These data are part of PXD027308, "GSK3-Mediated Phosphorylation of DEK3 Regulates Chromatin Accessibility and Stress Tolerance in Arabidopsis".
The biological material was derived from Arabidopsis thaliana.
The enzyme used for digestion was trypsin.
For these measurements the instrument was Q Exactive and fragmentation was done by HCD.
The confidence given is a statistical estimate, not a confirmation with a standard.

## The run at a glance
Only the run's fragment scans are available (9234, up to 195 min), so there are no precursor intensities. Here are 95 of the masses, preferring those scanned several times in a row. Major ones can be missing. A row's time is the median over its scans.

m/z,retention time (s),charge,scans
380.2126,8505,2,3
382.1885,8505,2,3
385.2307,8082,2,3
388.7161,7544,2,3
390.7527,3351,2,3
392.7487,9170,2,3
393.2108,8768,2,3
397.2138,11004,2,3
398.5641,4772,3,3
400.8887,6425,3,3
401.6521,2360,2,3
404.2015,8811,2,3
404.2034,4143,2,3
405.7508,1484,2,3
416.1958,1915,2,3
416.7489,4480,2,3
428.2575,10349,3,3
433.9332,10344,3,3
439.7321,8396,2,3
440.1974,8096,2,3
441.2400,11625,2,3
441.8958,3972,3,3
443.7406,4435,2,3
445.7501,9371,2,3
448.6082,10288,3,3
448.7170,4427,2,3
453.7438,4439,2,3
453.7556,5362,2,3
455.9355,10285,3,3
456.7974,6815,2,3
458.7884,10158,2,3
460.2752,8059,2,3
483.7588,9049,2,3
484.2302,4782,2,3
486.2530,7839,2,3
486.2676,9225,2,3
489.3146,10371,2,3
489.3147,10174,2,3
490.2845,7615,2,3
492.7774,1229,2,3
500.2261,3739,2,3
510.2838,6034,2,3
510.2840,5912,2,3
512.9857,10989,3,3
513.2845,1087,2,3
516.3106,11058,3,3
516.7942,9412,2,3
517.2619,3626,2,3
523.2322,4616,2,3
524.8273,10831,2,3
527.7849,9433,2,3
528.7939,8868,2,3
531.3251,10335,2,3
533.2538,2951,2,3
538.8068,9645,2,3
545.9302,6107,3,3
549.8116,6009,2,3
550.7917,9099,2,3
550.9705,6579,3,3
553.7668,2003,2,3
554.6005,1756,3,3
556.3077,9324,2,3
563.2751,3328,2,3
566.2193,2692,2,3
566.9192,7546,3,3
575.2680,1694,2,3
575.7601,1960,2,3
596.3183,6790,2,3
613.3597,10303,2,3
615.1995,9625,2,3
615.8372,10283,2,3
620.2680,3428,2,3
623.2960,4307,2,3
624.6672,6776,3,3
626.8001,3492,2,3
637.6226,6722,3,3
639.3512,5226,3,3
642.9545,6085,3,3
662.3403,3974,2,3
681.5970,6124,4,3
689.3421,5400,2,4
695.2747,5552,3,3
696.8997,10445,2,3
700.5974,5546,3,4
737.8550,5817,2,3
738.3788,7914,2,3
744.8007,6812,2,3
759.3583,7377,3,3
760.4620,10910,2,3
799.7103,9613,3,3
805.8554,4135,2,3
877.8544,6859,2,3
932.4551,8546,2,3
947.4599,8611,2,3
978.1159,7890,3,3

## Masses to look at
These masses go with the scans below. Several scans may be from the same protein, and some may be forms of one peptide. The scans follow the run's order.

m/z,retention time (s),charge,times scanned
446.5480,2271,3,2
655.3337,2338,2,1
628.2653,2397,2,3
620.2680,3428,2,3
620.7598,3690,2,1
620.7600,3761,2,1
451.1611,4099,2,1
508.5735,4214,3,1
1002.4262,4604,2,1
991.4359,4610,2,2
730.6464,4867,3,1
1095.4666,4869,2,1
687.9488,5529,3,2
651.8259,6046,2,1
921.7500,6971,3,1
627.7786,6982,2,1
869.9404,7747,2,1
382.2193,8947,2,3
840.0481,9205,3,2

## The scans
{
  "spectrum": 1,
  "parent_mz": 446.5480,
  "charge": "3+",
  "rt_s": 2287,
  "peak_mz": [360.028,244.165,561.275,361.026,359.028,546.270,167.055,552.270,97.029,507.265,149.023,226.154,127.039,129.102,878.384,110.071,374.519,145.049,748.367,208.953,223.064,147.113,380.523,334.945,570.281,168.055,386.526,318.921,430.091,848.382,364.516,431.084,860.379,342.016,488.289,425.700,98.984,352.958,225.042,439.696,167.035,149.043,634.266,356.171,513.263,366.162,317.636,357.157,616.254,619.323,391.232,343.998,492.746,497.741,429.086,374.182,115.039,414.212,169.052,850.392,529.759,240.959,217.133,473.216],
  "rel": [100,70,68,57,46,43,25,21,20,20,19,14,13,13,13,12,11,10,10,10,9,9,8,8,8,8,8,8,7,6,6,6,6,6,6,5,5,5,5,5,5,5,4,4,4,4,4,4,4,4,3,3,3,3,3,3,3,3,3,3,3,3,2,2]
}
Proposed peptide: no reliable match

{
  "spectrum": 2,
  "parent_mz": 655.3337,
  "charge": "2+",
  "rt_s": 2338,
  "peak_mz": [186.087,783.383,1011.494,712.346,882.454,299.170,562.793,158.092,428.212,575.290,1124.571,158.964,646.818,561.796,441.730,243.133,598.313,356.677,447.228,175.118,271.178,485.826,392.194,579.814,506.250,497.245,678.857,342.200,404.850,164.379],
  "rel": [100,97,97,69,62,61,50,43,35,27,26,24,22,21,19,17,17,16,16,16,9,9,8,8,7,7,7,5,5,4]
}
Proposed peptide: NAIEVAHQSANR, 99%
Annotation:
175.12  y1+
447.23  y4+
575.29  y5+
712.35  y6+
356.68  y6++
783.38  y7+
392.19  y7++
882.45  y8+
441.73  y8++
1011.49  y9+
506.25  y9++
1124.57  y10+
562.79  y10++
186.09  b2+
299.17  b3+
428.21  b4+
598.31  b6+
497.25  y9-H2O++
158.09  a2+
271.18  a3+
646.82  precursor-NH3++
243.13  internal IE
342.20  internal IEV

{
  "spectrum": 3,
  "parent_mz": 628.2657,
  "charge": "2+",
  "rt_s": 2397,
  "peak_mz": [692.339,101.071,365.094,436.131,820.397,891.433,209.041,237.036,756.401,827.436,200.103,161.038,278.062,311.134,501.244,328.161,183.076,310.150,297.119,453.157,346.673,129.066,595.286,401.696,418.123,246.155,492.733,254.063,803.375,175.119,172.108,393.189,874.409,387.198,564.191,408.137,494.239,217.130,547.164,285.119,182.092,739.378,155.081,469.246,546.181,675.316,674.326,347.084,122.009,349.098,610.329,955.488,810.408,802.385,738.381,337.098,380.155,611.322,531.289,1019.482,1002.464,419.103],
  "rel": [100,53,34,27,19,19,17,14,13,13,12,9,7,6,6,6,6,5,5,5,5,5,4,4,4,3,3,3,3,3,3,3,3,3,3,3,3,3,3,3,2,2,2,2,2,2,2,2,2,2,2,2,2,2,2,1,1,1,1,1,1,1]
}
Proposed peptide: SC[+45.9877]QAQPTTM[+15.9949]AR, 90%
Annotation:
175.12  y1+
246.16  y2+
393.19  y3+
494.24  y4+
595.29  y5+
692.34  y6+
346.67  y6++
820.40  y7+
891.43  y8+
237.04  b2+
365.09  b3+
436.13  b4+
564.19  b5+
531.29  y5-CH4SO+
674.33  y6-H2O+
675.32  y6-NH3+
756.40  y7-CH4SO+
802.39  y7-H2O+
803.38  y7-NH3+
401.70  y7-H2O++
827.44  y8-CH4SO+
874.41  y8-NH3+
1002.46  y9-NH3+
501.24  y9-H2O++
347.08  b3-H2O+
418.12  b4-H2O+
419.10  b4-NH3+
546.18  b5-H2O+
547.16  b5-NH3+
209.04  a2+
337.10  a3+
408.14  a4+
172.11  internal QA-CO
200.10  internal QA
278.06  internal C[+45.9877]Q
328.16  internal QAQ
349.10  internal C[+45.9877]QA
101.07  immonium Q

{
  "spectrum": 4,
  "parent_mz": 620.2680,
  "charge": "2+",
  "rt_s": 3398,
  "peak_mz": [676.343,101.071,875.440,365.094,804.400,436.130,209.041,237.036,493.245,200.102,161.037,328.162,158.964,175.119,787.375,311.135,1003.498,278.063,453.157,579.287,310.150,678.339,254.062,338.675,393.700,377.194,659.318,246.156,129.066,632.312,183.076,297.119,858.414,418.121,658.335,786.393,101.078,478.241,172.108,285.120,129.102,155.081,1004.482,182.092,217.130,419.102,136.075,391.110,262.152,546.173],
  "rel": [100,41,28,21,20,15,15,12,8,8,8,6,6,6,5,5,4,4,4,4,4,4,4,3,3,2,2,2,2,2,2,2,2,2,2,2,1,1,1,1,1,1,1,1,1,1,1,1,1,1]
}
Against scan 3, this peptide measures about 16.00 Da lighter. Shared peaks include scan 3's b2+, b3+, b4+, y1+ and y2+. Moved by the same mass, divided by the ion's charge: that scan's y3+ to 377.19, y4+ to 478.24, y5+ to 579.29, y6+ to 676.34, y6++ to 338.68.
Proposed peptide: SC[+45.9877]QAQPTTMAR, 90%
Annotation:
175.12  y1+
246.16  y2+
377.19  y3+
478.24  y4+
579.29  y5+
676.34  y6+
338.68  y6++
804.40  y7+
875.44  y8+
1003.50  y9+
237.04  b2+
365.09  b3+
436.13  b4+
658.34  y6-H2O+
659.32  y6-NH3+
786.39  y7-H2O+
787.38  y7-NH3+
393.70  y7-H2O++
858.41  y8-NH3+
493.25  y9-H2O++
418.12  b4-H2O+
419.10  b4-NH3+
546.17  b5-H2O+
209.04  a2+
172.11  internal QA-CO
200.10  internal QA
278.06  internal C[+45.9877]Q
328.16  internal QAQ
101.07  immonium Q

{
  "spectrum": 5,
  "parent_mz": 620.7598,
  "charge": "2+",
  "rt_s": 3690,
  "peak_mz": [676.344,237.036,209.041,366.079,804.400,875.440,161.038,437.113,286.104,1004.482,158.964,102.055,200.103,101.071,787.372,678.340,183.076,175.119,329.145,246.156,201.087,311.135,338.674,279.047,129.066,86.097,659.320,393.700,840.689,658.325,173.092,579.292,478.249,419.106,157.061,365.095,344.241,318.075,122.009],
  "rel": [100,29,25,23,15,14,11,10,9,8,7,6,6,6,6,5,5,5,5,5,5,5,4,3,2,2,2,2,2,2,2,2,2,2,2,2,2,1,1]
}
Against scan 4, the neutral mass is about 0.98 Da heavier. Shared peaks include scan 4's y1+, y2+, y4+, y5+, y6+, y6++, y7+ and y8+. Shifted by that mass: scan 4's b3+ to 366.08, b4+ to 437.11, y9+ to 1004.48.
Proposed peptide: SC[+45.9877]Q[+0.9840]AQPTTMAR, 90%
Annotation:
175.12  y1+
246.16  y2+
478.25  y4+
579.29  y5+
676.34  y6+
338.67  y6++
804.40  y7+
875.44  y8+
1004.48  y9+
237.04  b2+
366.08  b3+
437.11  b4+
659.32  y6-NH3+
787.37  y7-NH3+
393.70  y7-H2O++
419.11  b4-H2O+
209.04  a2+
173.09  internal Q[+0.9840]A-CO
200.10  internal AQ
201.09  internal Q[+0.9840]A
279.05  internal C[+45.9877]Q[+0.9840]
329.15  internal Q[+0.9840]AQ
101.07  immonium Q

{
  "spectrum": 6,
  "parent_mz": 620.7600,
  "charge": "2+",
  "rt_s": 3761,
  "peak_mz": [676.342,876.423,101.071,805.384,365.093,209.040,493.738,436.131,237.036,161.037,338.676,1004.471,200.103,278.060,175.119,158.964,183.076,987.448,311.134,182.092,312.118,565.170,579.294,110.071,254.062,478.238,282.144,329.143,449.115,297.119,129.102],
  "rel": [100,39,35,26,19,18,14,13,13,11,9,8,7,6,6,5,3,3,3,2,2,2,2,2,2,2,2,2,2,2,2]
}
Same precursor as scan 5. A modification may sit on another residue here, which would move the fragments between the two sites. Shared peaks include that scan's b2+, y1+, y4+, y5+, y6+, y6++ and y9+.
Proposed peptide: SC[+45.9877]QAQ[+0.9840]PTTMAR, 90%
Annotation:
175.12  y1+
478.24  y4+
579.29  y5+
676.34  y6+
338.68  y6++
805.38  y7+
876.42  y8+
1004.47  y9+
237.04  b2+
365.09  b3+
436.13  b4+
565.17  b5+
987.45  y9-NH3+
493.74  y9-H2O++
209.04  a2+
200.10  internal QA
278.06  internal C[+45.9877]Q
329.14  internal QAQ[+0.9840]
101.07  immonium Q

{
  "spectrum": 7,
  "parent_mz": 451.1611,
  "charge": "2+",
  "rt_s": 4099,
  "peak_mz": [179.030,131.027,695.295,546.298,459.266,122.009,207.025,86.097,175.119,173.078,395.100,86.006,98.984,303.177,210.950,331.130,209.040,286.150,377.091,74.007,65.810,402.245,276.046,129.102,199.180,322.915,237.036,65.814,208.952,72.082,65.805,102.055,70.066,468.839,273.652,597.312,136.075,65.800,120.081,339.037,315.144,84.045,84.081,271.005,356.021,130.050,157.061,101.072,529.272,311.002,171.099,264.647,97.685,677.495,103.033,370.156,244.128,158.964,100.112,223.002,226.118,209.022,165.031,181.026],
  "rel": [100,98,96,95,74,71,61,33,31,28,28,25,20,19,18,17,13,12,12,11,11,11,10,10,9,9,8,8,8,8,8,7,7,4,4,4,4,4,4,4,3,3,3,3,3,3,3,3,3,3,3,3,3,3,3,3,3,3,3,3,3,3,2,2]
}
Proposed peptide: GC[+45.9877]C[+45.9877]SGVQR, 90%
Annotation:
175.12  y1+
303.18  y2+
402.25  y3+
459.27  y4+
546.30  y5+
273.65  y5++
695.30  y6+
207.03  b2+
356.02  b3+
286.15  y2-NH3+
529.27  y5-NH3+
264.65  y5-H2O++
179.03  a2+
209.04  internal C[+45.9877]S-CO
226.12  internal SGV-H2O
237.04  internal C[+45.9877]S
244.13  internal SGV
72.08  immonium V
84.05  immonium Q-NH3
101.07  immonium Q

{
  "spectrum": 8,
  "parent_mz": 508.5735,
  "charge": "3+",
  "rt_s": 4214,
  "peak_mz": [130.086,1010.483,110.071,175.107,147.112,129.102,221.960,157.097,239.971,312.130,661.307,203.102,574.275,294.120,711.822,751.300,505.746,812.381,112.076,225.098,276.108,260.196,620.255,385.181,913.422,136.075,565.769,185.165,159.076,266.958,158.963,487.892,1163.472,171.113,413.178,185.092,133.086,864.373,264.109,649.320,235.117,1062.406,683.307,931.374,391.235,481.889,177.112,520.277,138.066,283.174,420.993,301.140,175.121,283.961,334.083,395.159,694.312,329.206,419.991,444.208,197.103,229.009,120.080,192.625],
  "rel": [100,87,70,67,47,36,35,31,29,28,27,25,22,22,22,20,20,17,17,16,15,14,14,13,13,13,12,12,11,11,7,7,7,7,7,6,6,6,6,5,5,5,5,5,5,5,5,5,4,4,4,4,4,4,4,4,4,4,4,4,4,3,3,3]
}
Proposed peptide: TTSSHPTYEEMIK, 99%
Annotation:
147.11  y1+
260.20  y2+
391.24  y3+
520.28  y4+
649.32  y5+
812.38  y6+
913.42  y7+
1010.48  y8+
505.75  y8++
574.28  y9++
661.31  y11++
711.82  y12++
203.10  b2+
129.10  y1-H2O+
130.09  y1-NH3+
185.09  b2-H2O+
694.31  b7-H2O+
175.11  a2+
197.10  internal SH-CO
225.10  internal SH
235.12  internal HP
294.12  internal SSH-H2O
312.13  internal SSH
413.18  internal TSSH
620.26  internal PTYEE
110.07  immonium H
136.08  immonium Y

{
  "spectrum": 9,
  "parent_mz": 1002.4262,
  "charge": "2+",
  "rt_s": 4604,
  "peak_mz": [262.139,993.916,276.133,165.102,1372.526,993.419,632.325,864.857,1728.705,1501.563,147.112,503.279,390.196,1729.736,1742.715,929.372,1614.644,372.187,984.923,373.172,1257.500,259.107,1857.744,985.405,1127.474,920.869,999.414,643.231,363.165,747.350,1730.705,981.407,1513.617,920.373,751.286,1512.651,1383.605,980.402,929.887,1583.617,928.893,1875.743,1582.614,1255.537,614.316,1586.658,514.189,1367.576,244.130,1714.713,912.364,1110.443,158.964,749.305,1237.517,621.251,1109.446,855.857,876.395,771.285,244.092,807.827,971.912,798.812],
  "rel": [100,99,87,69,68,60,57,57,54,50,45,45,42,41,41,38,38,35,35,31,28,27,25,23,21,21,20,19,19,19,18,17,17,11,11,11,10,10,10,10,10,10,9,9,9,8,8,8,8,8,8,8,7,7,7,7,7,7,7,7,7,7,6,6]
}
Proposed peptide: FQSEEQQQTEDELQDK with a sodium ion in place of a proton (+21.982 Da) (unlocalised), 90%
Annotation:
147.11  y1+
262.14  y2+
390.20  y3+
503.28  y4+
632.33  y5+
747.35  y6+
999.41  y8+
1127.47  y9+
1255.54  y10+
1383.61  y11+
1512.65  y12+
1728.71  y14+
864.86  y14++
928.89  y15++
276.13  b2+
363.17  b3+
621.25  b5+
749.31  b6+
1257.50  b10+
1372.53  b11+
1501.56  b12+
1614.64  b13+
1742.72  b14+
1857.74  b15+
244.13  y2-H2O+
372.19  y3-H2O+
373.17  y3-NH3+
614.32  y5-H2O+
981.41  y8-H2O+
1110.44  y9-NH3+
1237.52  y10-H2O+
855.86  y14-H2O++
920.37  y15-NH3++
259.11  b2-NH3+
1586.66  a13+
1714.71  a14+
993.42  precursor-H2O++
993.92  precursor-NH3++
244.09  internal QD
920.87  y15-NH3++ isotope

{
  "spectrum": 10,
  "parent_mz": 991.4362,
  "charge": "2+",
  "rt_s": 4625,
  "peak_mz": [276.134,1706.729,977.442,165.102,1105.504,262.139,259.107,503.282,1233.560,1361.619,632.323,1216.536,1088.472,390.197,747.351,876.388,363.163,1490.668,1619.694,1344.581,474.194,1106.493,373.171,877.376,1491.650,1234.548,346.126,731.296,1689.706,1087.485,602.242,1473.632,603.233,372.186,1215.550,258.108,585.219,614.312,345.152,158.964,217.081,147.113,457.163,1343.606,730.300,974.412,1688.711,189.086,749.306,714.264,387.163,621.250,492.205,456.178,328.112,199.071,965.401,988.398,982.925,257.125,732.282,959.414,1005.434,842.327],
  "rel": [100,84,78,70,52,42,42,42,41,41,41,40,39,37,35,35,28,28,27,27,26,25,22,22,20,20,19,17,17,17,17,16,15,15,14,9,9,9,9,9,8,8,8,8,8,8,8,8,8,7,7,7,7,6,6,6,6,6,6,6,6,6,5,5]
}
Relative to scan 9, the neutral mass is about 21.98 Da lighter. Recurring here: that scan's b5+, b6+, y1+, y2+, y3+, y4+, y5+ and y6+. Shifted by that mass: that scan's y8+ to 977.44, y9+ to 1105.50, y10+ to 1233.56, y11+ to 1361.62, y12+ to 1490.67.
Proposed peptide: FQSEEQQQTEDELQDK, 99%
Annotation:
147.11  y1+
262.14  y2+
390.20  y3+
503.28  y4+
632.32  y5+
747.35  y6+
876.39  y7+
977.44  y8+
1105.50  y9+
1233.56  y10+
1361.62  y11+
1490.67  y12+
1619.69  y13+
1706.73  y14+
276.13  b2+
363.16  b3+
492.21  b4+
621.25  b5+
749.31  b6+
877.38  b7+
1005.43  b8+
372.19  y3-H2O+
373.17  y3-NH3+
614.31  y5-H2O+
1087.49  y9-H2O+
1215.55  y10-H2O+
1216.54  y10-NH3+
1343.61  y11-H2O+
1344.58  y11-NH3+
1473.63  y12-NH3+
1688.71  y14-H2O+
1689.71  y14-NH3+
259.11  b2-NH3+
345.15  b3-H2O+
474.19  b4-H2O+
603.23  b5-H2O+
731.30  b6-H2O+
732.28  b6-NH3+
988.40  b8-NH3+
1088.47  b9-H2O+
982.93  precursor-NH3++
189.09  internal SE-CO
199.07  internal SE-H2O
217.08  internal SE
257.13  internal QQ
258.11  internal EQ
328.11  internal SEE-H2O
346.13  internal SEE

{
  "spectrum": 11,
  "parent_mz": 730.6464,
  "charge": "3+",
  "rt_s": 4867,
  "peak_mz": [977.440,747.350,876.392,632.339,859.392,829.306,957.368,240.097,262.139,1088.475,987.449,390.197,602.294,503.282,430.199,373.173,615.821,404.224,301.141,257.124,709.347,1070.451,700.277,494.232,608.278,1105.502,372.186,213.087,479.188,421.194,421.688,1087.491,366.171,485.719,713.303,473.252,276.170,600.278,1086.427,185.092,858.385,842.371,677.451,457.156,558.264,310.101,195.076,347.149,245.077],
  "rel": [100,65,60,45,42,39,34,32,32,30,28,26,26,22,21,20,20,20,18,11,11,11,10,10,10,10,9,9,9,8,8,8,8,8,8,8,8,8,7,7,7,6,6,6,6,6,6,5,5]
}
Compared with scan 10, the neutral mass is about 208.06 Da heavier. Shared peaks include scan 10's y2+, y3+, y4+, y6+, y7+, y8+ and y9+. Moved by the same mass: scan 10's b5+ to 829.31 (b6+ here), b6+ to 957.37 (b7+ here).
Proposed peptide: KFQS(ph)EEQQQTEDELQDK, 99%
Annotation:
262.14  y2+
390.20  y3+
503.28  y4+
747.35  y6+
876.39  y7+
977.44  y8+
1105.50  y9+
276.17  b2+
404.22  b3+
829.31  b6+
957.37  b7+
479.19  b7++
372.19  y3-H2O+
373.17  y3-NH3+
858.39  y7-H2O+
1087.49  y9-H2O+
1088.48  y9-NH3+
608.28  y10-H2O++
473.25  b4-H3PO4+
602.29  b5-H3PO4+
366.17  b6-H3PO4++
859.39  b7-H3PO4+
430.20  b7-H3PO4++
987.45  b8-H3PO4+
494.23  b8-H3PO4++
245.08  internal ED
257.12  internal QQ

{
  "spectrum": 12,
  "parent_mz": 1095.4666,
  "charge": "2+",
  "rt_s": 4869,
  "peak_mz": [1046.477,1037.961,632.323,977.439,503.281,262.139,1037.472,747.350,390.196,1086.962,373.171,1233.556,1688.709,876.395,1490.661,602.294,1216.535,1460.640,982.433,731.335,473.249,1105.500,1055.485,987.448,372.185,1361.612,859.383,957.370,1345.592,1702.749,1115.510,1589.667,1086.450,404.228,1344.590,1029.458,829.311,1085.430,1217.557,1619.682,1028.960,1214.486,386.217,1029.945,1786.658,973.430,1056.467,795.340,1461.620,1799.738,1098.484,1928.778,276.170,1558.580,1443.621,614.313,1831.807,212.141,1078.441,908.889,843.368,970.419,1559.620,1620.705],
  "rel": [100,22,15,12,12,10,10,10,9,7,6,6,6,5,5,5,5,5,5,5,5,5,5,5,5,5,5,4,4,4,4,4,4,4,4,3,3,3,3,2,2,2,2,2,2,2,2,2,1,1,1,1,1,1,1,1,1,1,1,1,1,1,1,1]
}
The same neutral mass as scan 11, in a different charge state and at about the same time. Recurring here: that scan's b7+, y2+, y3+, y4+, y6+, y7+, y8+ and y9+.
Proposed peptide: KFQS(ph)EEQQQTEDELQDK, 99%
Annotation:
262.14  y2+
390.20  y3+
503.28  y4+
632.32  y5+
747.35  y6+
876.40  y7+
977.44  y8+
1105.50  y9+
1233.56  y10+
1361.61  y11+
1490.66  y12+
276.17  b2+
404.23  b3+
829.31  b6+
957.37  b7+
1085.43  b8+
1928.78  b15+
372.19  y3-H2O+
373.17  y3-NH3+
614.31  y5-H2O+
1216.54  y10-NH3+
1344.59  y11-NH3+
1688.71  y14-H3PO4+
908.89  y15-H3PO4++
982.43  y16-H3PO4++
386.22  b3-H2O+
473.25  b4-H3PO4+
602.29  b5-H3PO4+
731.34  b6-H3PO4+
987.45  b8-H3PO4+
1115.51  b9-H3PO4+
1345.59  b11-H3PO4+
1589.67  b13-H3PO4+
795.34  b13-H3PO4++
1702.75  b14-H3PO4+
973.43  b16-H3PO4++
1046.48  precursor-H3PO4++
1086.45  precursor-H2O++

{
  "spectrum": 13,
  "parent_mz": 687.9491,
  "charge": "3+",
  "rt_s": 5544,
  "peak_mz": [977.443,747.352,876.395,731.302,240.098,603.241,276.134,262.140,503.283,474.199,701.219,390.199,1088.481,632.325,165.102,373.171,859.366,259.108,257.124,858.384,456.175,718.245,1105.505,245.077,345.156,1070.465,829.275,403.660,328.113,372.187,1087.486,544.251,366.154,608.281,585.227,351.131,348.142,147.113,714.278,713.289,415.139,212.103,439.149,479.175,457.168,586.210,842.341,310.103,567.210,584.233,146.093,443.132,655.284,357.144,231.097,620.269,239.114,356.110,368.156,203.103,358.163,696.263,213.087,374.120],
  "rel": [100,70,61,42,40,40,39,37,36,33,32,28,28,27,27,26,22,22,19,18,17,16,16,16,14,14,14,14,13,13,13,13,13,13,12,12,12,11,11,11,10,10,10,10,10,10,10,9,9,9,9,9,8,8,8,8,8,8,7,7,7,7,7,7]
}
Compared with scan 10, this peptide measures about 79.97 Da heavier. Recurring here: scan 10's y2+, y3+, y4+, y5+, y6+, y7+, y8+ and y9+. Shifted by that mass: that scan's b3+ to 443.13, b5+ to 701.22, b6+ to 829.28.
Proposed peptide: FQS(ph)EEQQQTEDELQDK, 99%
Annotation:
147.11  y1+
262.14  y2+
390.20  y3+
503.28  y4+
632.33  y5+
747.35  y6+
876.40  y7+
977.44  y8+
1105.51  y9+
276.13  b2+
443.13  b3+
701.22  b5+
829.28  b6+
372.19  y3-H2O+
373.17  y3-NH3+
858.38  y7-H2O+
1087.49  y9-H2O+
544.25  y9-H2O++
608.28  y10-H2O++
259.11  b2-NH3+
345.16  b3-H3PO4+
474.20  b4-H3PO4+
603.24  b5-H3PO4+
731.30  b6-H3PO4+
859.37  b7-H3PO4+
415.14  a3+
655.28  precursor-H3PO4+++
203.10  internal TE-CO
213.09  internal TE-H2O
231.10  internal TE
245.08  internal ED
257.12  internal QQ
356.11  internal EDE-H2O
358.16  internal DEL
374.12  internal EDE

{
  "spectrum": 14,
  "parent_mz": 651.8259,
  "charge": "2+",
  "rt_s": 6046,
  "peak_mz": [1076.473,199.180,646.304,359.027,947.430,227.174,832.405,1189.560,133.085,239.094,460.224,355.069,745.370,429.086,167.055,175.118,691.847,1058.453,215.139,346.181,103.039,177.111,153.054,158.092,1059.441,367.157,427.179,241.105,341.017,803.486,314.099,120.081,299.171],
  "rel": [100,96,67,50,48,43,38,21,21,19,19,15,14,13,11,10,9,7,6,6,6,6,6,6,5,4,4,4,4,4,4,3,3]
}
Proposed peptide: ILEDSVWNGNR, 99%
Annotation:
175.12  y1+
346.18  y3+
460.22  y4+
646.30  y5+
745.37  y6+
832.41  y7+
947.43  y8+
1076.47  y9+
1189.56  y10+
227.17  b2+
158.09  y1-NH3+
1058.45  y9-H2O+
1059.44  y9-NH3+
199.18  a2+

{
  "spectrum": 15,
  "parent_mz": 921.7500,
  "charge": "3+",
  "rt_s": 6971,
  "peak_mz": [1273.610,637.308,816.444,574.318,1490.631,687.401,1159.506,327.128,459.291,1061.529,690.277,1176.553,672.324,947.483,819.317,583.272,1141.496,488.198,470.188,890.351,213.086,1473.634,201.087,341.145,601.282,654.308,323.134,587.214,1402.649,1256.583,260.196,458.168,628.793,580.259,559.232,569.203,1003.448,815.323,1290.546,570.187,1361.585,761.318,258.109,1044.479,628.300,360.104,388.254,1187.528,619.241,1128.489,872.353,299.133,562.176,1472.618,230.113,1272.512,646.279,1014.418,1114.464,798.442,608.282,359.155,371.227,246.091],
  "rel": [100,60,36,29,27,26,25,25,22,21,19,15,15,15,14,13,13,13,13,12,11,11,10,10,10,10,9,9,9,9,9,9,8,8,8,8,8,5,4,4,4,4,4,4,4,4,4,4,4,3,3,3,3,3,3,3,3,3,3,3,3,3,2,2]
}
Proposed peptide: ETQELAKDEDMAEPDNMEIDAQIK, 99%
Annotation:
260.20  y2+
388.25  y3+
459.29  y4+
574.32  y5+
687.40  y6+
816.44  y7+
947.48  y8+
1061.53  y9+
1176.55  y10+
1273.61  y11+
637.31  y11++
1402.65  y12+
359.16  b3+
488.20  b4+
601.28  b5+
672.32  b6+
1044.48  b9+
1159.51  b10+
580.26  b10++
1290.55  b11+
1361.59  b12+
1490.63  b13+
371.23  y3-NH3+
1256.58  y11-NH3+
628.30  y11-H2O++
628.79  y11-NH3++
213.09  b2-H2O+
341.15  b3-H2O+
470.19  b4-H2O+
583.27  b5-H2O+
654.31  b6-H2O+
1141.50  b10-H2O+
1472.62  b13-H2O+
201.09  internal AE
230.11  internal TQ
246.09  internal NM
258.11  internal QE
327.13  internal PDN
360.10  internal DED
458.17  internal PDNM
587.21  internal PDNME

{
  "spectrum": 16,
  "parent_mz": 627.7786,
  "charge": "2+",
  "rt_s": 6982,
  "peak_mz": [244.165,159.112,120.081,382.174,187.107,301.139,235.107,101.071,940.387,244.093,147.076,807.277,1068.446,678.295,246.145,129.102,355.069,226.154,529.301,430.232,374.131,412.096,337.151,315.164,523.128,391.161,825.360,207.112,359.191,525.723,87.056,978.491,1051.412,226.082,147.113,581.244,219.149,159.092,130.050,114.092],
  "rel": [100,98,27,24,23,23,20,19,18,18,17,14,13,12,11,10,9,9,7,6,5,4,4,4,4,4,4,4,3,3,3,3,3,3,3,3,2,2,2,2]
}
Proposed peptide: SVQDFC[+45.9877]VADPK, 90%
Annotation:
147.11  y1+
244.17  y2+
359.19  y3+
430.23  y4+
529.30  y5+
678.30  y6+
825.36  y7+
940.39  y8+
1068.45  y9+
187.11  b2+
315.16  b3+
129.10  y1-H2O+
226.15  y2-H2O+
1051.41  y9-NH3+
525.72  y9-H2O++
159.11  a2+
244.09  internal QD
391.16  internal QDF
412.10  internal DFC[+45.9877]
101.07  immonium Q
120.08  immonium F

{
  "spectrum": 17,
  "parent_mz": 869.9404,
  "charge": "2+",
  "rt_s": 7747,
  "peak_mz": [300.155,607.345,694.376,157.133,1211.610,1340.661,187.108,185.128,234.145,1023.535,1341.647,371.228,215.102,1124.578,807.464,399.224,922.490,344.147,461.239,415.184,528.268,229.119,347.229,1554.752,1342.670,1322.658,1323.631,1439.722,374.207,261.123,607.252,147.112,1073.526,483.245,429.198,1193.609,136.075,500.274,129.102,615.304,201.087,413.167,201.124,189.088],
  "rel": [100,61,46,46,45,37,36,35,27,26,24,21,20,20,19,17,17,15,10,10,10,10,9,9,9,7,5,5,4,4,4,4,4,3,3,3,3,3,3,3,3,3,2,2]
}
Proposed peptide: AIDVESTTDISPYLSK, 99%
Annotation:
147.11  y1+
234.15  y2+
347.23  y3+
607.35  y5+
694.38  y6+
807.46  y7+
922.49  y8+
1023.54  y9+
1124.58  y10+
1211.61  y11+
1340.66  y12+
1439.72  y13+
1554.75  y14+
185.13  b2+
300.16  b3+
399.22  b4+
528.27  b5+
615.30  b6+
129.10  y1-H2O+
1193.61  y11-H2O+
1322.66  y12-H2O+
1323.63  y12-NH3+
157.13  a2+
371.23  a4+
500.27  a5+
187.11  internal DV-CO
189.09  internal ST
201.12  internal IS
215.10  internal DV
229.12  internal ID
261.12  internal PY
344.15  internal DVE
374.21  internal PYL
461.24  internal ISPY
136.08  immonium Y

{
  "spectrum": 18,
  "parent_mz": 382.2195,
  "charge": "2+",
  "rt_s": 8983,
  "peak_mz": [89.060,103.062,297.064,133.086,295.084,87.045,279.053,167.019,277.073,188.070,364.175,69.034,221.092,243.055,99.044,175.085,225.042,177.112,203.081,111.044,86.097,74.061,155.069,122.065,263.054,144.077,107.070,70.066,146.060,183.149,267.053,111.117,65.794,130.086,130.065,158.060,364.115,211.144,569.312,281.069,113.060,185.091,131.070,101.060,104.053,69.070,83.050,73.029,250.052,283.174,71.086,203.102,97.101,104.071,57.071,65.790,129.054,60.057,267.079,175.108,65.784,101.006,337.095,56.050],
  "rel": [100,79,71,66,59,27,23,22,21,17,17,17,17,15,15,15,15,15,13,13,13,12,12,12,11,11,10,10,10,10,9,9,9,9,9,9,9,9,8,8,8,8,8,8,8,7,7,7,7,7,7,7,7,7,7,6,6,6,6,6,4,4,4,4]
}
Proposed peptide: not identified

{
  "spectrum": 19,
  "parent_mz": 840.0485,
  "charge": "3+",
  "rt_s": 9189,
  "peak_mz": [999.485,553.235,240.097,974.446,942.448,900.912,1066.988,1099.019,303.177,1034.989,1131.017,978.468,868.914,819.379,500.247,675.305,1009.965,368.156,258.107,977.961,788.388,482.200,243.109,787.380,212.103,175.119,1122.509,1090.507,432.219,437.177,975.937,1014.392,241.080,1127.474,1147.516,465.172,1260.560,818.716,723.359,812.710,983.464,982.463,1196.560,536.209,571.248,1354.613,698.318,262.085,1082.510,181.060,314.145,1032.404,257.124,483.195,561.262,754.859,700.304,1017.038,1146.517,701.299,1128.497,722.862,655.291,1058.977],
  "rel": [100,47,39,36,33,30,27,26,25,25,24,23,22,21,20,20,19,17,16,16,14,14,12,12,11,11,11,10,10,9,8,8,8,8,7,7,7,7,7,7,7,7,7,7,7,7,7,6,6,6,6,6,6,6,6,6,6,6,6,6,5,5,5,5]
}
Proposed peptide: EQQNAFYEILNM(ox)PNLNEEQR, carrying a sodium ion in place of a proton (+21.982 Da) at an undetermined site, 90%
Annotation:
175.12  y1+
303.18  y2+
432.22  y3+
561.26  y4+
675.31  y5+
788.39  y6+
999.49  y8+
500.25  y8++
1146.52  y9+
1260.56  y10+
819.38  y13++
900.91  y14++
974.45  y15++
1009.97  y16++
1066.99  y17++
1131.02  y18++
258.11  b2+
571.25  b5+
1032.40  b8+
982.46  y8-NH3+
1196.56  y10-CH4SO+
787.38  y13-CH4SO++
868.91  y14-CH4SO++
942.45  y15-CH4SO++
977.96  y16-CH4SO++
1034.99  y17-CH4SO++
1099.02  y18-CH4SO++
1122.51  y18-NH3++
240.10  b2-H2O+
241.08  b2-NH3+
368.16  b3-H2O+
482.20  b4-H2O+
553.24  b5-H2O+
700.30  b6-H2O+
1014.39  b8-H2O+
1127.47  b9-H2O+
1354.61  b11-H2O+
818.72  precursor-CH4SO+++
212.10  internal PN
243.11  internal QN
257.12  internal QQ
262.09  internal NM(ox)
314.15  internal QNA
978.47  y16-CH4SO++ isotope
983.46  y8-NH3+ isotope
1147.52  y9+ isotope

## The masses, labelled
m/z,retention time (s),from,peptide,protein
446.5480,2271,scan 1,unassigned,-
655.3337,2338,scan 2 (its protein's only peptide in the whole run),NAIEVAHQSANR,MND1 (rests on one peptide)
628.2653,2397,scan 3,SC[+45.9877]QAQPTTM[+15.9949]AR,"CSN3 of Bos taurus, a contaminant"
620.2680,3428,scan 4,SC[+45.9877]QAQPTTMAR,"CSN3 of Bos taurus, a contaminant"
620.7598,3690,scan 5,SC[+45.9877]Q[+0.9840]AQPTTMAR,"CSN3 of Bos taurus, a contaminant"
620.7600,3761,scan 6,SC[+45.9877]QAQ[+0.9840]PTTMAR,"CSN3 of Bos taurus, a contaminant"
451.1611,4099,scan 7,GC[+45.9877]C[+45.9877]SGVQR,LTP5
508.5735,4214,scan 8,TTSSHPTYEEMIK,At2g30620
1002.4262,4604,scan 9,"FQSEEQQQTEDELQDK plus a sodium ion in place of a proton (+21.982 Da), site not determined","CSN2 of Bos taurus, a contaminant"
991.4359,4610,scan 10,FQSEEQQQTEDELQDK,"CSN2 of Bos taurus, a contaminant"
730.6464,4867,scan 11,KFQS(ph)EEQQQTEDELQDK,"CSN2 of Bos taurus, a contaminant"
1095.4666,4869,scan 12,KFQS(ph)EEQQQTEDELQDK,"CSN2 of Bos taurus, a contaminant"
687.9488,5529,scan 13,FQS(ph)EEQQQTEDELQDK,"CSN2 of Bos taurus, a contaminant"
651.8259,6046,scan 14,ILEDSVWNGNR,RICE1
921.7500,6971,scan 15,ETQELAKDEDMAEPDNMEIDAQIK,DEK3
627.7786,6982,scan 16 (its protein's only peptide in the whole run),SVQDFC[+45.9877]VADPK,GER3 (rests on one peptide)
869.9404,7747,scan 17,AIDVESTTDISPYLSK,RICE1
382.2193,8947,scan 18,unassigned,-
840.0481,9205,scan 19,EQQNAFYEILNM(ox)PNLNEEQR with a sodium ion in place of a proton (+21.982 Da) (unlocalised),"spa of Staphylococcus aureus, a contaminant"

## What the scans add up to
- Scans 9, 10, 11, 12 and 13: 2 peptides of Beta-casein (CSN2, P02666, Bos taurus), a common contaminant. These scans cover residues 47-63 of its 224 residues.
- Scans 14 and 17: 2 peptides of Protein RISC-INTERACTING CLEARING 3'-5' EXORIBONUCLEASE 1 (RICE1, Q9SF21). These scans cover residues 21-47 of its 200 residues.